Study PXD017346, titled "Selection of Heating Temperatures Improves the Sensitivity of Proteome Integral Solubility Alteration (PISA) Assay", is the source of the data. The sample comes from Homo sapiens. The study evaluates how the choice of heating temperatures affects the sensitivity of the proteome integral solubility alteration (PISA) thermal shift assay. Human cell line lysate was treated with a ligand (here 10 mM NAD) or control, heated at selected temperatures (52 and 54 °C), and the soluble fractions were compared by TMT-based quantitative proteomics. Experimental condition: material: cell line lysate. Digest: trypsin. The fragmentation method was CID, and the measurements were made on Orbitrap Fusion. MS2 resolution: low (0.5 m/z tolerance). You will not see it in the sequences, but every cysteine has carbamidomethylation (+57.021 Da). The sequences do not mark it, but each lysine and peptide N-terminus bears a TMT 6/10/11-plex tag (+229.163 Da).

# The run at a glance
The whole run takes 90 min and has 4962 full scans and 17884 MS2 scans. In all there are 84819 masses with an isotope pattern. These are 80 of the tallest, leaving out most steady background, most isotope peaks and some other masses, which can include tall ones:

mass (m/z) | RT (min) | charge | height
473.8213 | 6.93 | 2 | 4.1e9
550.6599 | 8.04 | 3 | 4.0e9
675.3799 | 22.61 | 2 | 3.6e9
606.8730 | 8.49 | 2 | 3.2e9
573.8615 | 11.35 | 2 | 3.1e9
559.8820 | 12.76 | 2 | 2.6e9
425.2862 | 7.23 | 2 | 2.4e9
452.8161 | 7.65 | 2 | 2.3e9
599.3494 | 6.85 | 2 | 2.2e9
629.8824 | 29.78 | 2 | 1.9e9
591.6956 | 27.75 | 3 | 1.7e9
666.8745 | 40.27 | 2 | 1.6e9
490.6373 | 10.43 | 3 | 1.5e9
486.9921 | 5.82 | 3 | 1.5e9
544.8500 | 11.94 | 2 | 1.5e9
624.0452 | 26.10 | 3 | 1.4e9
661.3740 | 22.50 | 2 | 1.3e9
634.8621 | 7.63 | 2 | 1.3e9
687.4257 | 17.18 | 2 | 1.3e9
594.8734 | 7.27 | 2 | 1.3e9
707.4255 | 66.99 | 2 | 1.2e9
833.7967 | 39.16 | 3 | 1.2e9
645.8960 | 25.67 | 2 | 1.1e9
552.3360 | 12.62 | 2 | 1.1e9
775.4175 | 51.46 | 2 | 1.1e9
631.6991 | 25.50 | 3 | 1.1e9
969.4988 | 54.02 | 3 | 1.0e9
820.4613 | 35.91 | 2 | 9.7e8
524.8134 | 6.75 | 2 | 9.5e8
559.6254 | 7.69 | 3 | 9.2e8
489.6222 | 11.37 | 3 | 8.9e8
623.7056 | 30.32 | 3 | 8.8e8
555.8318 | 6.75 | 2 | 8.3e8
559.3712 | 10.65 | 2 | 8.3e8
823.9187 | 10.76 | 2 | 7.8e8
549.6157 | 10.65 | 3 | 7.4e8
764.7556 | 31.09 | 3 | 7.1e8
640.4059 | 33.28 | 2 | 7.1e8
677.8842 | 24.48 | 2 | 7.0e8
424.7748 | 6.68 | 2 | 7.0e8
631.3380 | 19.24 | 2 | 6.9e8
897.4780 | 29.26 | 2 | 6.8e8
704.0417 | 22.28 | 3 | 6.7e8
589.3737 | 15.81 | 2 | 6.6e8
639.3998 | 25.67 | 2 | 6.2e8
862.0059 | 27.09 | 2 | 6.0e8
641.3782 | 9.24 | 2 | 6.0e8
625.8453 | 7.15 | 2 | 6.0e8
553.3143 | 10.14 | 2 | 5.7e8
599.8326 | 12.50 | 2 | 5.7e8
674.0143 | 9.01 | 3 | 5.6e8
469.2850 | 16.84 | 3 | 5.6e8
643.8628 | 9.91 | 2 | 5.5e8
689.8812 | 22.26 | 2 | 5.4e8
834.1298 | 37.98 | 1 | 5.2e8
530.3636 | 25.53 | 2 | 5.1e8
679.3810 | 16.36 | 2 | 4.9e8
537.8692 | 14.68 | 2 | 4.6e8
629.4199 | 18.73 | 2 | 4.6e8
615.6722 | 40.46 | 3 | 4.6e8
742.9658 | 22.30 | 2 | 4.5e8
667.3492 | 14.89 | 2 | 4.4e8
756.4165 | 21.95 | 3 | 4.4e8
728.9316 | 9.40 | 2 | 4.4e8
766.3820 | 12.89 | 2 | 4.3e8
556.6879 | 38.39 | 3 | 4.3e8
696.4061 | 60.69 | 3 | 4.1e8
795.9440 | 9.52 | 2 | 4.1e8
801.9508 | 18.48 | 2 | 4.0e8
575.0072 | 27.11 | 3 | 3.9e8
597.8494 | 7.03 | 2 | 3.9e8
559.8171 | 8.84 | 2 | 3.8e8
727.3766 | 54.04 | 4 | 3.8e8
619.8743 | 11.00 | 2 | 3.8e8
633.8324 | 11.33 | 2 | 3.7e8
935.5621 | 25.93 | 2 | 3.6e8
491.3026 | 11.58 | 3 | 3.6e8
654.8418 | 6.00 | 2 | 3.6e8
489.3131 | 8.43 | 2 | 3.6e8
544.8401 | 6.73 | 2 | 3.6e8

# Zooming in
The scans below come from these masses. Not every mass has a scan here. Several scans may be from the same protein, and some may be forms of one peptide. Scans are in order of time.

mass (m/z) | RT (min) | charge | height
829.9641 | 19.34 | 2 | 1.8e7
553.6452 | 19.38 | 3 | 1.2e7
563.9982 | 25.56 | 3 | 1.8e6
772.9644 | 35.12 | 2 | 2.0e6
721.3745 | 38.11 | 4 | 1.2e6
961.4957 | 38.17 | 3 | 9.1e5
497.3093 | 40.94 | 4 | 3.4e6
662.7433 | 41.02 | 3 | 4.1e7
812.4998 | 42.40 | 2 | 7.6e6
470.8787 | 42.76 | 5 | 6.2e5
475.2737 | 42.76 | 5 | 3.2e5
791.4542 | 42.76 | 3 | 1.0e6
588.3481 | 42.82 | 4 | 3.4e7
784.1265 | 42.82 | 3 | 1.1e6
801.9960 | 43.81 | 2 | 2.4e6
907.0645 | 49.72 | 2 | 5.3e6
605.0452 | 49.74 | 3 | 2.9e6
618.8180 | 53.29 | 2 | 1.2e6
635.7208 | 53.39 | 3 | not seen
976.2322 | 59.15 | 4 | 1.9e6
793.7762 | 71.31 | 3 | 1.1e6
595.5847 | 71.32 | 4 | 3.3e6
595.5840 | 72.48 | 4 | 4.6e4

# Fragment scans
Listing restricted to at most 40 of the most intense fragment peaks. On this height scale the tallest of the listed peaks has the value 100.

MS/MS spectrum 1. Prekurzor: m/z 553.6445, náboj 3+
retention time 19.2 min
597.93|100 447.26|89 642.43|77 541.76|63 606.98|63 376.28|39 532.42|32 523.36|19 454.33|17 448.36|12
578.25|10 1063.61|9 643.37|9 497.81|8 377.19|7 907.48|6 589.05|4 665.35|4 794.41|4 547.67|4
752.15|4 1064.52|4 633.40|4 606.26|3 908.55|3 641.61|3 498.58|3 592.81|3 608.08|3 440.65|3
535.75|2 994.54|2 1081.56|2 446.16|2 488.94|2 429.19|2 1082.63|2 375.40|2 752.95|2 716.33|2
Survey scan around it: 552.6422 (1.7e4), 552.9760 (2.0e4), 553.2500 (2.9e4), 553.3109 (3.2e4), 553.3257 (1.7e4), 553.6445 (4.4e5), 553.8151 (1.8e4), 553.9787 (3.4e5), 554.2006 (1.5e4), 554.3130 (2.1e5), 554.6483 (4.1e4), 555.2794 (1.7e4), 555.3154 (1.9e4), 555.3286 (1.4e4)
Putative peptide: LYGSSGISSMAK (very strong)
Peak assignments: 376.28: y1, 447.26: y2, 578.25: y3, 665.35: y4, 794.41: b6, 907.48: b7, 454.33: b7^2+, 994.54: b8, 497.81: b8^2+, 1081.56: b9, 541.76: b9^2+, 606.98: b10^2+, 642.43: b11^2+, 488.94: b8-18^2+, 1063.61: b9-18, 532.42: b9-18^2+, 597.93: b10-18^2+, 377.19: y1 isotope, 448.36: y2 isotope, 908.55: b7 isotope, 1064.52: b9-18 isotope, 1082.63: b9 isotope

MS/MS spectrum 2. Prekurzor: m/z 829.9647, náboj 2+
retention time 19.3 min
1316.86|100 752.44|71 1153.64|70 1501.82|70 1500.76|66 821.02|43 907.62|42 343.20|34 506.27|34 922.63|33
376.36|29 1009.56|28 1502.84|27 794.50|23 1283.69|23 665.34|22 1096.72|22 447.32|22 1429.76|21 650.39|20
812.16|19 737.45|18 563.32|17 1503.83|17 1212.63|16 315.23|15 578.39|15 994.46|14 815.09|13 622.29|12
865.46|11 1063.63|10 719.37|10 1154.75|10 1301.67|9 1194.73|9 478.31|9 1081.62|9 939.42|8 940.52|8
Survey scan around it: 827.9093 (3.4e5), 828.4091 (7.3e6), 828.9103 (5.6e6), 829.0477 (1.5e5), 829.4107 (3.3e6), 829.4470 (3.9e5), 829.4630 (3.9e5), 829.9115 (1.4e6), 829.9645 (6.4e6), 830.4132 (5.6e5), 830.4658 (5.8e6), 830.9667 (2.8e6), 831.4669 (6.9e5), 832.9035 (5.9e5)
Same neutral mass as scan 1, at another charge and at about the same time. Recurring here: scan 1's b6, b7, b8, b9, y1, y2, y3 and y4.
Putative peptide: LYGSSGISSMAK (very strong)
Peak assignments: 376.36: y1, 447.32: y2, 578.39: y3, 665.34: y4, 752.44: y5, 865.46: y6, 922.63: y7, 1009.56: y8, 1096.72: y9, 1153.64: y10, 1316.86: y11, 343.20: b1, 506.27: b2, 563.32: b3, 650.39: b4, 737.45: b5, 794.50: b6, 907.62: b7, 994.46: b8, 1081.62: b9, 1212.63: b10, 1283.69: b11, 719.37: b5-18, 1063.63: b9-18, 1194.73: b10-18, 315.23: a1, 478.31: a2, 821.02: precursor-18^2+, 1154.75: y10 isotope

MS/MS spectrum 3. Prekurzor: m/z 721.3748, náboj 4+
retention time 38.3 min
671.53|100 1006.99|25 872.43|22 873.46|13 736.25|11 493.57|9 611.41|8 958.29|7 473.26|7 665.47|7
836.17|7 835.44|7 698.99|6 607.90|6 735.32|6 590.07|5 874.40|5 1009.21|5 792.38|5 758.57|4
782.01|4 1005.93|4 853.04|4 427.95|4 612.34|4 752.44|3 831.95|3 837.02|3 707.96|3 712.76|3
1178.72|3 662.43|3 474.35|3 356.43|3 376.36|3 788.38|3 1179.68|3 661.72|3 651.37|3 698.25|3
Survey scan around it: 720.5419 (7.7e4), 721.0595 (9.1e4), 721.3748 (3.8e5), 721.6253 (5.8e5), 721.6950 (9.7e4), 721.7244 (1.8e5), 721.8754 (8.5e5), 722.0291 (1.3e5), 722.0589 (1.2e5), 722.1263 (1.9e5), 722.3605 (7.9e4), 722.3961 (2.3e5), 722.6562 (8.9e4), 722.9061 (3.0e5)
Putative peptide: NPVATCPPFSLFTPHQCPEPK (very strong)
Peak assignments: 376.36: y1, 473.26: y2, 735.32: y10^2+, 835.44: y12^2+, 1005.93: y15^2+, 872.43: b6, 474.35: y2 isotope, 873.46: b6 isotope

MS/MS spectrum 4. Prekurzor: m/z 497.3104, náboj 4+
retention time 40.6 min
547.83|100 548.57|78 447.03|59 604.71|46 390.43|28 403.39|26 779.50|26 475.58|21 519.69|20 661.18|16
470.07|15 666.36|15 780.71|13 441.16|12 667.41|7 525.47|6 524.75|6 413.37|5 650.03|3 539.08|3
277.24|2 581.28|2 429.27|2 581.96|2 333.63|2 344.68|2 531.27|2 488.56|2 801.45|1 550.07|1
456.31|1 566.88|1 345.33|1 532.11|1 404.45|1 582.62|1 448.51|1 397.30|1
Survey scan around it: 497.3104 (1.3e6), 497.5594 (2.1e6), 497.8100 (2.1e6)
Putative peptide: EPPLLLGVLHPNTK (very strong)
Peak assignments: 413.37: y5^2+, 470.07: y6^2+, 519.69: y7^2+, 547.83: y8^2+, 604.71: y9^2+, 403.39: y9^3+, 661.18: y10^2+, 441.16: y10^3+, 277.24: b3^2+, 666.36: b4, 779.50: b5, 390.43: b5^2+, 447.03: b6^2+, 475.58: b7^2+, 524.75: b8^2+, 581.28: b9^2+, 650.03: b10^2+, 667.41: b4 isotope

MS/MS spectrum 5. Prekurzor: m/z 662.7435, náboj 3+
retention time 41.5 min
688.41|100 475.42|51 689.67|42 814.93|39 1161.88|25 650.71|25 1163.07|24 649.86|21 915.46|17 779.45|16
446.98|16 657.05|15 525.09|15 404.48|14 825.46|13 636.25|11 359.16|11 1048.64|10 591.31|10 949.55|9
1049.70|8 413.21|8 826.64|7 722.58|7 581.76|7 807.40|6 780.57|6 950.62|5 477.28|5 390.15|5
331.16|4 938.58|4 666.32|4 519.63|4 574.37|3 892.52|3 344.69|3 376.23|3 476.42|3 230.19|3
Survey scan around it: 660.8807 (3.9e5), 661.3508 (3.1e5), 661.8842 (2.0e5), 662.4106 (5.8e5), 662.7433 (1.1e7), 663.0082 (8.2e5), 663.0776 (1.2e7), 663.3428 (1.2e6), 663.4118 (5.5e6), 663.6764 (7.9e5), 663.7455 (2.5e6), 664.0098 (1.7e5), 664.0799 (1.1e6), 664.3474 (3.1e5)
Same neutral mass as scan 4, in a different charge state. Shared peaks include that scan's b4, b5, b6^2+, b7^2+, b8^2+, b10^2+ and y5^2+.
Putative peptide: EPPLLLGVLHPNTK (very strong)
Peak assignments: 376.23: y1, 477.28: y2, 591.31: y3, 688.41: y4, 344.69: y4^2+, 825.46: y5, 413.21: y5^2+, 938.58: y6, 814.93: y13^2+, 359.16: b1, 666.32: b4, 779.45: b5, 892.52: b6, 446.98: b6^2+, 949.55: b7, 475.42: b7^2+, 1048.64: b8, 525.09: b8^2+, 649.86: b10^2+, 574.37: y3-17, 807.40: y5-18, 689.67: b11-18^2+, 331.16: a1, 657.05: precursor-18^3+, 780.57: b5 isotope, 826.64: y5 isotope, 950.62: b7 isotope, 1049.70: b8 isotope

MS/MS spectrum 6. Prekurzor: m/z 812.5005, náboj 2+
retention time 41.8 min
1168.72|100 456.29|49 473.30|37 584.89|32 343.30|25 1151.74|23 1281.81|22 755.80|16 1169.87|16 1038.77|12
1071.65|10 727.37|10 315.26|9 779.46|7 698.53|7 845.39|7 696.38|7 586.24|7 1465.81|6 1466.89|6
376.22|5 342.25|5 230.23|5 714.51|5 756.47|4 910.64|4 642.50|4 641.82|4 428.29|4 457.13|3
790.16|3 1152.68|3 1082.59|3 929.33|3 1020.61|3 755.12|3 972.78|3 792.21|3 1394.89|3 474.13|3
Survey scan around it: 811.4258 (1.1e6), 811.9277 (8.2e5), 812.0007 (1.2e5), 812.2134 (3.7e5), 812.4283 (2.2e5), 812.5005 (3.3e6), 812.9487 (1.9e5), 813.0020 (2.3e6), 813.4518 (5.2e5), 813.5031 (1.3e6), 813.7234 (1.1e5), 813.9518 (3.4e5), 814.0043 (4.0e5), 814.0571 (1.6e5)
Putative peptide: ILPPEMQLPK (very strong)
Peak assignments: 376.22: y1, 473.30: y2, 586.24: y3, 714.51: y4, 845.39: y5, 1071.65: y7, 1168.72: y8, 584.89: y8^2+, 1281.81: y9, 343.30: b1, 456.29: b2, 779.46: b5, 910.64: b6, 1038.77: b7, 1151.74: b8, 696.38: y4-18, 1020.61: b7-18, 315.26: a1, 428.29: a2, 457.13: b2 isotope, 474.13: y2 isotope, 1152.68: b8 isotope, 1169.87: y8 isotope

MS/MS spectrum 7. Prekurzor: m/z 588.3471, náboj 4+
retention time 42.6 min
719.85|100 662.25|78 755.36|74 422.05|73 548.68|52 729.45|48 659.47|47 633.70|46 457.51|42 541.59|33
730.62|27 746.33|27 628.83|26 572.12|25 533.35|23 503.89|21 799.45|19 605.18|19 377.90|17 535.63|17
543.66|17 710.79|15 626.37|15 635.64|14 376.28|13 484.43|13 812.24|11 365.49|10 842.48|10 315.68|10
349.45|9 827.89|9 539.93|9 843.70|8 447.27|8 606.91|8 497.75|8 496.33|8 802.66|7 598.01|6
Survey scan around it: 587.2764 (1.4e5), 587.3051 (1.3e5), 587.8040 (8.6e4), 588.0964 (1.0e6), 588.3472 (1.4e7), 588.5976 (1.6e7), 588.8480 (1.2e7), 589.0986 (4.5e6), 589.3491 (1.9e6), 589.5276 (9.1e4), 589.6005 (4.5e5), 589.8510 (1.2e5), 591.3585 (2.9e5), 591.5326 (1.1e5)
Putative peptide: FGVPVIADGGIQNVGHIAK (very strong)
Peak assignments: 376.28: y1, 447.27: y2, 377.90: y5^2+, 484.43: y7^2+, 605.18: y9^2+, 633.70: y10^2+, 662.25: y11^2+, 719.85: y12^2+, 755.36: y13^2+, 503.89: y13^3+, 541.59: y14^3+, 606.91: y16^3+, 533.35: b3, 729.45: b5, 842.48: b6, 543.66: b9^2+, 572.12: b10^2+, 628.83: b11^2+, 827.89: b15^2+, 802.66: y14-18^2+, 730.62: b5 isotope

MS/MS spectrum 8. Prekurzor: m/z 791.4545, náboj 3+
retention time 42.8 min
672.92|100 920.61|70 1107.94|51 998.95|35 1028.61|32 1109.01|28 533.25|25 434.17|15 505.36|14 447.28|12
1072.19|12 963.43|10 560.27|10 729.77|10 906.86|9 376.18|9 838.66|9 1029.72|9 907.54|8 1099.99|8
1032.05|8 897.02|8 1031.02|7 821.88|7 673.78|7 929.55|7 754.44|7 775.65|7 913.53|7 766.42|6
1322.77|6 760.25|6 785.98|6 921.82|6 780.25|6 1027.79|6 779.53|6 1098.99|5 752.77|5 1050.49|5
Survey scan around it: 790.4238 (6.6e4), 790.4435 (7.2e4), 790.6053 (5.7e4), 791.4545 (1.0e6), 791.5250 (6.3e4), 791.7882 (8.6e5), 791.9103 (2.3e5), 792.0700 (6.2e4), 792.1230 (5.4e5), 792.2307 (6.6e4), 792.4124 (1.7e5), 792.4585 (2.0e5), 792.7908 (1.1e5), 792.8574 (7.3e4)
Compared with scan 7, this peptide measures about 21.98 Da heavier. Recurring here: scan 7's b3, y1 and y2. Shifted by that mass, divided by the ion's charge: scan 7's b15^2+ to 838.66.
Putative peptide: FGVPVIADGGIQNVGHIAK, carrying a sodium ion in place of a proton (+21.982 Da) at an undetermined site (strong)
Peak assignments: 376.18: y1, 447.28: y2, 560.27: y3, 754.44: y5, 1322.77: y11, 920.61: y16^2+, 434.17: b2, 533.25: b3, 913.53: b7, 1050.49: b8, 760.25: b13^2+, 838.66: b15^2+, 906.86: b16^2+, 963.43: b17^2+, 505.36: a3, 998.95: b18^2+ or y18^2+

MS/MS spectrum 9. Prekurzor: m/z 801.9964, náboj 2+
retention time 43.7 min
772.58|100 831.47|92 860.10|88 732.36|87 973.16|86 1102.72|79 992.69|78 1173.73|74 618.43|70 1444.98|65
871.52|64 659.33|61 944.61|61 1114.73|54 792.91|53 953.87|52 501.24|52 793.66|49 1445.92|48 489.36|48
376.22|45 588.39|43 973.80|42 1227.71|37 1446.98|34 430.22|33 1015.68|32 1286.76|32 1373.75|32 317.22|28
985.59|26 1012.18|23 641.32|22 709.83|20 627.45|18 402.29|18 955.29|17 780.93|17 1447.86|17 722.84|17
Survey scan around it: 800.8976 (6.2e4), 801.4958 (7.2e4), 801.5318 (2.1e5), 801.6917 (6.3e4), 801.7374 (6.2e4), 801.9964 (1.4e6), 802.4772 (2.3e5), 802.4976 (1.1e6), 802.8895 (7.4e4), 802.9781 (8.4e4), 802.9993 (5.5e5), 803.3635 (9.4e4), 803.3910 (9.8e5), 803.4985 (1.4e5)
Putative peptide: SIASAIVNELK (very strong)
Peak assignments: 376.22: y1, 489.36: y2, 618.43: y3, 732.36: y4, 831.47: y5, 944.61: y6, 1015.68: y7, 1102.72: y8, 1173.73: y9, 1286.76: y10, 317.22: b1, 430.22: b2, 501.24: b3, 588.39: b4, 659.33: b5, 772.58: b6, 871.52: b7, 985.59: b8, 1114.73: b9, 1227.71: b10, 641.32: b5-18, 402.29: a2, 792.91: precursor-18^2+

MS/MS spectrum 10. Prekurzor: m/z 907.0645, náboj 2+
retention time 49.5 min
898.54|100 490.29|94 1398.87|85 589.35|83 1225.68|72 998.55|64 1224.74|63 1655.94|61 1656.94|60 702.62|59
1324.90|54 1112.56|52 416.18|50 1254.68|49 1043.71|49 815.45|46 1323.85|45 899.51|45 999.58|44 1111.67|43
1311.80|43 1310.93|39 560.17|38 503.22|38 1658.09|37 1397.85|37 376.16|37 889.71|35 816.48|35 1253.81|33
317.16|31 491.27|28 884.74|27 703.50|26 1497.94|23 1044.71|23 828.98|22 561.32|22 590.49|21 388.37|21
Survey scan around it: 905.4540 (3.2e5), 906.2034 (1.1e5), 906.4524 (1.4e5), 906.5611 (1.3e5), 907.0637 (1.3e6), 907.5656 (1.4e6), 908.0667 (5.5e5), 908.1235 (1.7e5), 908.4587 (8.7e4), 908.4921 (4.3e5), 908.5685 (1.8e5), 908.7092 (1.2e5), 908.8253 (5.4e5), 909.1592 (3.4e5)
Putative peptide: SVSGPIEVLLVNK (very strong)
Peak assignments: 376.16: y1, 490.29: y2, 589.35: y3, 702.62: y4, 815.45: y5, 1043.71: y7, 1253.81: y9, 1310.93: y10, 1397.85: y11, 317.16: b1, 416.18: b2, 503.22: b3, 560.17: b4, 998.55: b8, 1111.67: b9, 1224.74: b10, 1323.85: b11, 388.37: a2, 491.27: y2 isotope, 590.49: y3 isotope, 703.50: y4 isotope, 999.58: b8 isotope, 1044.71: y7 isotope

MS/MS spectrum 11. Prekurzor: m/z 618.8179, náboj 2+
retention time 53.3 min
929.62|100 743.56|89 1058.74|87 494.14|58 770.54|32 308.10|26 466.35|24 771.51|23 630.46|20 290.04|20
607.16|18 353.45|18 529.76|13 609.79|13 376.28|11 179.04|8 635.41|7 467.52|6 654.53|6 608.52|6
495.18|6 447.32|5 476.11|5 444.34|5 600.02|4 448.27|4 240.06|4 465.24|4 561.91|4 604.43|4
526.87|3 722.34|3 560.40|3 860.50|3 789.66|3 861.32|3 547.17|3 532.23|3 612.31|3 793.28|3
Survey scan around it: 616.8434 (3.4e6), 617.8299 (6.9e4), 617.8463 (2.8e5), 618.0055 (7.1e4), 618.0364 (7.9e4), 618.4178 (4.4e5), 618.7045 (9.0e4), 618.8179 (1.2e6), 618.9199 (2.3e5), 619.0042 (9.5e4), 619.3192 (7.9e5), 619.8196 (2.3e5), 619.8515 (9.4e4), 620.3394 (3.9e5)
Putative peptide: TLWIWEC (very strong)
Peak assignments: 179.04: y1, 308.10: y2, 494.14: y3, 607.16: y4, 793.28: y5, 444.34: b2, 630.46: b3, 743.56: b4, 929.62: b5, 1058.74: b6, 290.04: y2-18, 476.11: y3-18, 612.31: b3-18, 609.79: precursor-18^2+, 495.18: y3 isotope

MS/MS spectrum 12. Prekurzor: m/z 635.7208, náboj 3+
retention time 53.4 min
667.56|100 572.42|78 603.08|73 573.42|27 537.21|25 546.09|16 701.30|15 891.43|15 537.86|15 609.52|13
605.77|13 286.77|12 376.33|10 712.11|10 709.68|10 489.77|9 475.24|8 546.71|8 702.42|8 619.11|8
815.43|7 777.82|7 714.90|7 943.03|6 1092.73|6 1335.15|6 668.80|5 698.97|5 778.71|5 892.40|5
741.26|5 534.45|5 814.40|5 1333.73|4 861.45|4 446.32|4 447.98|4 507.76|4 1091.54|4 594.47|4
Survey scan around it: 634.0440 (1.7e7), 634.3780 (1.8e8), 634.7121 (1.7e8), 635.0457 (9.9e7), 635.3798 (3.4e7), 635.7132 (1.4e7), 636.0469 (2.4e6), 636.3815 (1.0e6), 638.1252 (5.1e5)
Putative peptide: YNTGLISILEPVK (very strong)
Peak assignments: 376.33: y1, 475.24: y2, 572.42: y3, 286.77: y3^2+, 701.30: y4, 814.40: y5, 507.76: y7^2+, 891.43: b6, 446.32: b6^2+, 489.77: b7^2+, 1091.54: b8, 546.09: b8^2+, 603.08: b9^2+, 1333.73: b10, 667.56: b10^2+, 537.21: b8-18^2+, 573.42: y3 isotope, 702.42: y4 isotope, 892.40: b6 isotope

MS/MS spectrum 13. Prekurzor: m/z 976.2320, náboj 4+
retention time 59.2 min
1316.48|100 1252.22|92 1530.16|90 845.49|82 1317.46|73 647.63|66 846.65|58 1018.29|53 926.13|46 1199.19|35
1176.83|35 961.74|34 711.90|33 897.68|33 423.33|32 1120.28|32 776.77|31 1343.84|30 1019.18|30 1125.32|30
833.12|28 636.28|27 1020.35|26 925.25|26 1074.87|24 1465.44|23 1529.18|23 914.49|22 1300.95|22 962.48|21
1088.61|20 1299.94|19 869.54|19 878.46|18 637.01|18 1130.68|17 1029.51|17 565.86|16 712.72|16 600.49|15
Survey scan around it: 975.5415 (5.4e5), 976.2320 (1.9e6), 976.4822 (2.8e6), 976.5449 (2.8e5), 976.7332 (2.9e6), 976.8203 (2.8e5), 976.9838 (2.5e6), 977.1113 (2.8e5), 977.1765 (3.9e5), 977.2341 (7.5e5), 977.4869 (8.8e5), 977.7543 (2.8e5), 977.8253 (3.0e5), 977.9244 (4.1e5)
Putative peptide: ETINNLDTSSSDFTILQEIEEPSLEPENEK with a sodium ion in place of a proton (+21.982 Da); the site is not settled (weak)
Peak assignments: 845.49: y5, 423.33: y5^2+, 636.28: y9^2+, 711.90: y10^2+, 833.12: y12^2+, 897.68: y13^2+, 961.74: y14^2+, 1018.29: y15^2+, 1074.87: y16^2+, 1125.32: y17^2+, 1299.94: y20^2+, 914.49: b6, 1029.51: b7, 1130.68: b8, 565.86: b8^2+, 1316.48: b21^2+, 1529.18: b25^2+

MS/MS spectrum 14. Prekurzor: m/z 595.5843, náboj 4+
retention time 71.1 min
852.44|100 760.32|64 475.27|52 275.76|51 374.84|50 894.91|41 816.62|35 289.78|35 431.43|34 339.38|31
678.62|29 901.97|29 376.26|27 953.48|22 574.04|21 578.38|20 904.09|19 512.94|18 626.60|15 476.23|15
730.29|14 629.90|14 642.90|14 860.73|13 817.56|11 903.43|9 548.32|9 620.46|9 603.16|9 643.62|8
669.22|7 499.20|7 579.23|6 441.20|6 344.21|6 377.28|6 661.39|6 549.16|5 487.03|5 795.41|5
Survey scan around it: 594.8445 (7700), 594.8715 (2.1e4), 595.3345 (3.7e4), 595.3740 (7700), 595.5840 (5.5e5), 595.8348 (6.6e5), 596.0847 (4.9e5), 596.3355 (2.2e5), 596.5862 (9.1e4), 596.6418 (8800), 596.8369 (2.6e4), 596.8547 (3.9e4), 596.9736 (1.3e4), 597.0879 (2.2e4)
Putative peptide: NPHVALYALEVMESVVK, carrying a sodium ion in place of a proton (+21.982 Da) at an undetermined site (strong)
Peak assignments: 376.26: y1, 475.27: y2, 661.39: y4, 642.90: y9^2+, 678.62: y10^2+, 760.32: y11^2+, 816.62: y12^2+, 852.44: y13^2+, 901.97: y14^2+, 344.21: b1, 441.20: b2, 578.38: b3, 289.78: b3^2+, 339.38: b4^2+, 374.84: b5^2+, 431.43: b6^2+, 512.94: b7^2+, 548.32: b8^2+, 795.41: b12^2+, 953.48: b15^2+, 730.29: b5-18 or b11^2+, 903.43: b14^2+ or y6-18, 377.28: y1 isotope, 476.23: y2 isotope, 579.23: b3 isotope

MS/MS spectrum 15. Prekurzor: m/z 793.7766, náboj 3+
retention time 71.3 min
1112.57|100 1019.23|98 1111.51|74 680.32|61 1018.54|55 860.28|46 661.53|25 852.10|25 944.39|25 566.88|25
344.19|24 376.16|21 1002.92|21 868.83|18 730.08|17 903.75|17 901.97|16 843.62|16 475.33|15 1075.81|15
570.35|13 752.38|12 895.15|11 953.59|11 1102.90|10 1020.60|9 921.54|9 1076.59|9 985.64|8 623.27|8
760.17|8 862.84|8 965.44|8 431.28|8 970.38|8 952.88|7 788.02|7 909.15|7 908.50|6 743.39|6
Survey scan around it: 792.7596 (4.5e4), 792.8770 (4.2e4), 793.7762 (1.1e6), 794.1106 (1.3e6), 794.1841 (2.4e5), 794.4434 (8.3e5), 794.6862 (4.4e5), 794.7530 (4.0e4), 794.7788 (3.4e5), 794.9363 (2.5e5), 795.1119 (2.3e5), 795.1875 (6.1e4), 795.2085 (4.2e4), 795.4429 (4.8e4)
The same neutral mass as scan 14, at another charge and at about the same time. Shared peaks include that scan's b1, b6^2+, y1, y2, y4, y11^2+, y13^2+ and y14^2+.
Putative peptide: NPHVALYALEVMESVVK + a sodium ion in place of a proton (+21.982 Da) (site open) (strong)
Peak assignments: 376.16: y1, 475.33: y2, 661.53: y4, 921.54: y6, 1020.60: y7, 760.17: y11^2+, 852.10: y13^2+, 901.97: y14^2+, 970.38: y15^2+, 1018.54: y16^2+, 344.19: b1, 431.28: b6^2+, 680.32: b10^2+, 730.08: b11^2+, 860.28: b13^2+, 903.75: b14^2+, 952.88: b15^2+, 1002.92: b16^2+, 788.02: precursor-18^3+

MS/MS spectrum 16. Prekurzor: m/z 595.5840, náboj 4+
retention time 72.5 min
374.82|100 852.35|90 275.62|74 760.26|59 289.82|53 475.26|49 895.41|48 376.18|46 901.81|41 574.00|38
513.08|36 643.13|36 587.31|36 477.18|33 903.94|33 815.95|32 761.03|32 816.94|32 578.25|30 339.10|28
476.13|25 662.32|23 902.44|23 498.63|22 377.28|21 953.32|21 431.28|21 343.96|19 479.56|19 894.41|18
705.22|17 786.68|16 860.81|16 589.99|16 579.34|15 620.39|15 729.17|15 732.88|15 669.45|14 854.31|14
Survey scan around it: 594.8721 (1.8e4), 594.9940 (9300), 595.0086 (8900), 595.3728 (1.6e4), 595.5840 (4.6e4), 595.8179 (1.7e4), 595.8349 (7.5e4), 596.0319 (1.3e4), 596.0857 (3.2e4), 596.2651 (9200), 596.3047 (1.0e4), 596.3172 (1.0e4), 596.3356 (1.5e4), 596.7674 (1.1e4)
The same neutral mass as scan 15, in a different charge state. A modification may sit on another residue here, which would move the fragments between the two sites. The peaks in common include scan 15's b6^2+, b14^2+, b15^2+, y1, y2, y11^2+, y13^2+ and y14^2+.
Putative peptide: NPHVALYALEVMESVVK with a sodium ion in place of a proton (+21.982 Da); the site is not settled (strong)
Peak assignments: 376.18: y1, 475.26: y2, 643.13: y9^2+, 760.26: y11^2+, 852.35: y13^2+, 901.81: y14^2+, 343.96: b1, 578.25: b3, 289.82: b3^2+, 339.10: b4^2+, 374.82: b5^2+, 431.28: b6^2+, 903.94: b14^2+, 953.32: b15^2+, 894.41: b14-18^2+, 669.45: b10^2+ or y10-18^2+

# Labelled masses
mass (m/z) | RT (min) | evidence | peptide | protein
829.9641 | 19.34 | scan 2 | LYGSSGISSMAK | FAT1
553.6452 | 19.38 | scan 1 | LYGSSGISSMAK | FAT1
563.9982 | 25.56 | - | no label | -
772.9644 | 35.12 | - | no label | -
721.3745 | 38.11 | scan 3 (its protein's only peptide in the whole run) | NPVATCPPFSLFTPHQCPEPK | DCAF1 (rests on one peptide)
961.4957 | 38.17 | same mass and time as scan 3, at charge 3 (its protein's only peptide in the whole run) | NPVATCPPFSLFTPHQCPEPK | DCAF1 (rests on one peptide)
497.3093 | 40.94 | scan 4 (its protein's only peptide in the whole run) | EPPLLLGVLHPNTK | APMAP (rests on one peptide)
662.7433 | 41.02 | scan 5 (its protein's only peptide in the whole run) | EPPLLLGVLHPNTK | APMAP (rests on one peptide)
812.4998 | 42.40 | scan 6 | ILPPEMQLPK | FAT1
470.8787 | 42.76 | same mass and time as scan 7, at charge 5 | FGVPVIADGGIQNVGHIAK | IMPDH2
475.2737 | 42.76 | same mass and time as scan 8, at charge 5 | FGVPVIADGGIQNVGHIAK with a sodium ion in place of a proton (+21.982 Da); the site is not settled | IMPDH2
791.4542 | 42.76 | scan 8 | FGVPVIADGGIQNVGHIAK and a sodium ion in place of a proton (+21.982 Da), position not fixed by the fragments | IMPDH2
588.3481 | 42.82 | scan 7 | FGVPVIADGGIQNVGHIAK | IMPDH2
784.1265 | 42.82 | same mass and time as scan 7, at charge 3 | FGVPVIADGGIQNVGHIAK | IMPDH2
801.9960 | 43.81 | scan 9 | SIASAIVNELK | BIRC6
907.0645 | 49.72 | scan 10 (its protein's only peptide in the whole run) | SVSGPIEVLLVNK | E2F4 (rests on one peptide)
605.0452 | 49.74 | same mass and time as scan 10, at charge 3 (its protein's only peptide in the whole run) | SVSGPIEVLLVNK | E2F4 (rests on one peptide)
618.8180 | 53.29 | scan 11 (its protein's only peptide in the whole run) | TLWIWEC | RNH1 (rests on one peptide)
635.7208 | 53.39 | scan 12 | YNTGLISILEPVK | FAT1
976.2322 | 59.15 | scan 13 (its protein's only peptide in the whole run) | ETINNLDTSSSDFTILQEIEEPSLEPENEK, carrying a sodium ion in place of a proton (+21.982 Da) at an undetermined site (only a guess) | SAFB, if the peptide is right (rests on one peptide)
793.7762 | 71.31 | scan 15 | NPHVALYALEVMESVVK with a sodium ion in place of a proton (+21.982 Da) (unlocalised) | HGS
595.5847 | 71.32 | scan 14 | NPHVALYALEVMESVVK plus a sodium ion in place of a proton (+21.982 Da), site not determined | HGS
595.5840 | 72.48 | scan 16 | NPHVALYALEVMESVVK, carrying a sodium ion in place of a proton (+21.982 Da) at an undetermined site | HGS

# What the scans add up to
- Scans 1, 2, 6 and 12: 3 peptides of Protocadherin Fat 1 (FAT1, Q14517). These scans cover residues 231-242, 415-427 and 2693-2702 of its 4588 residues.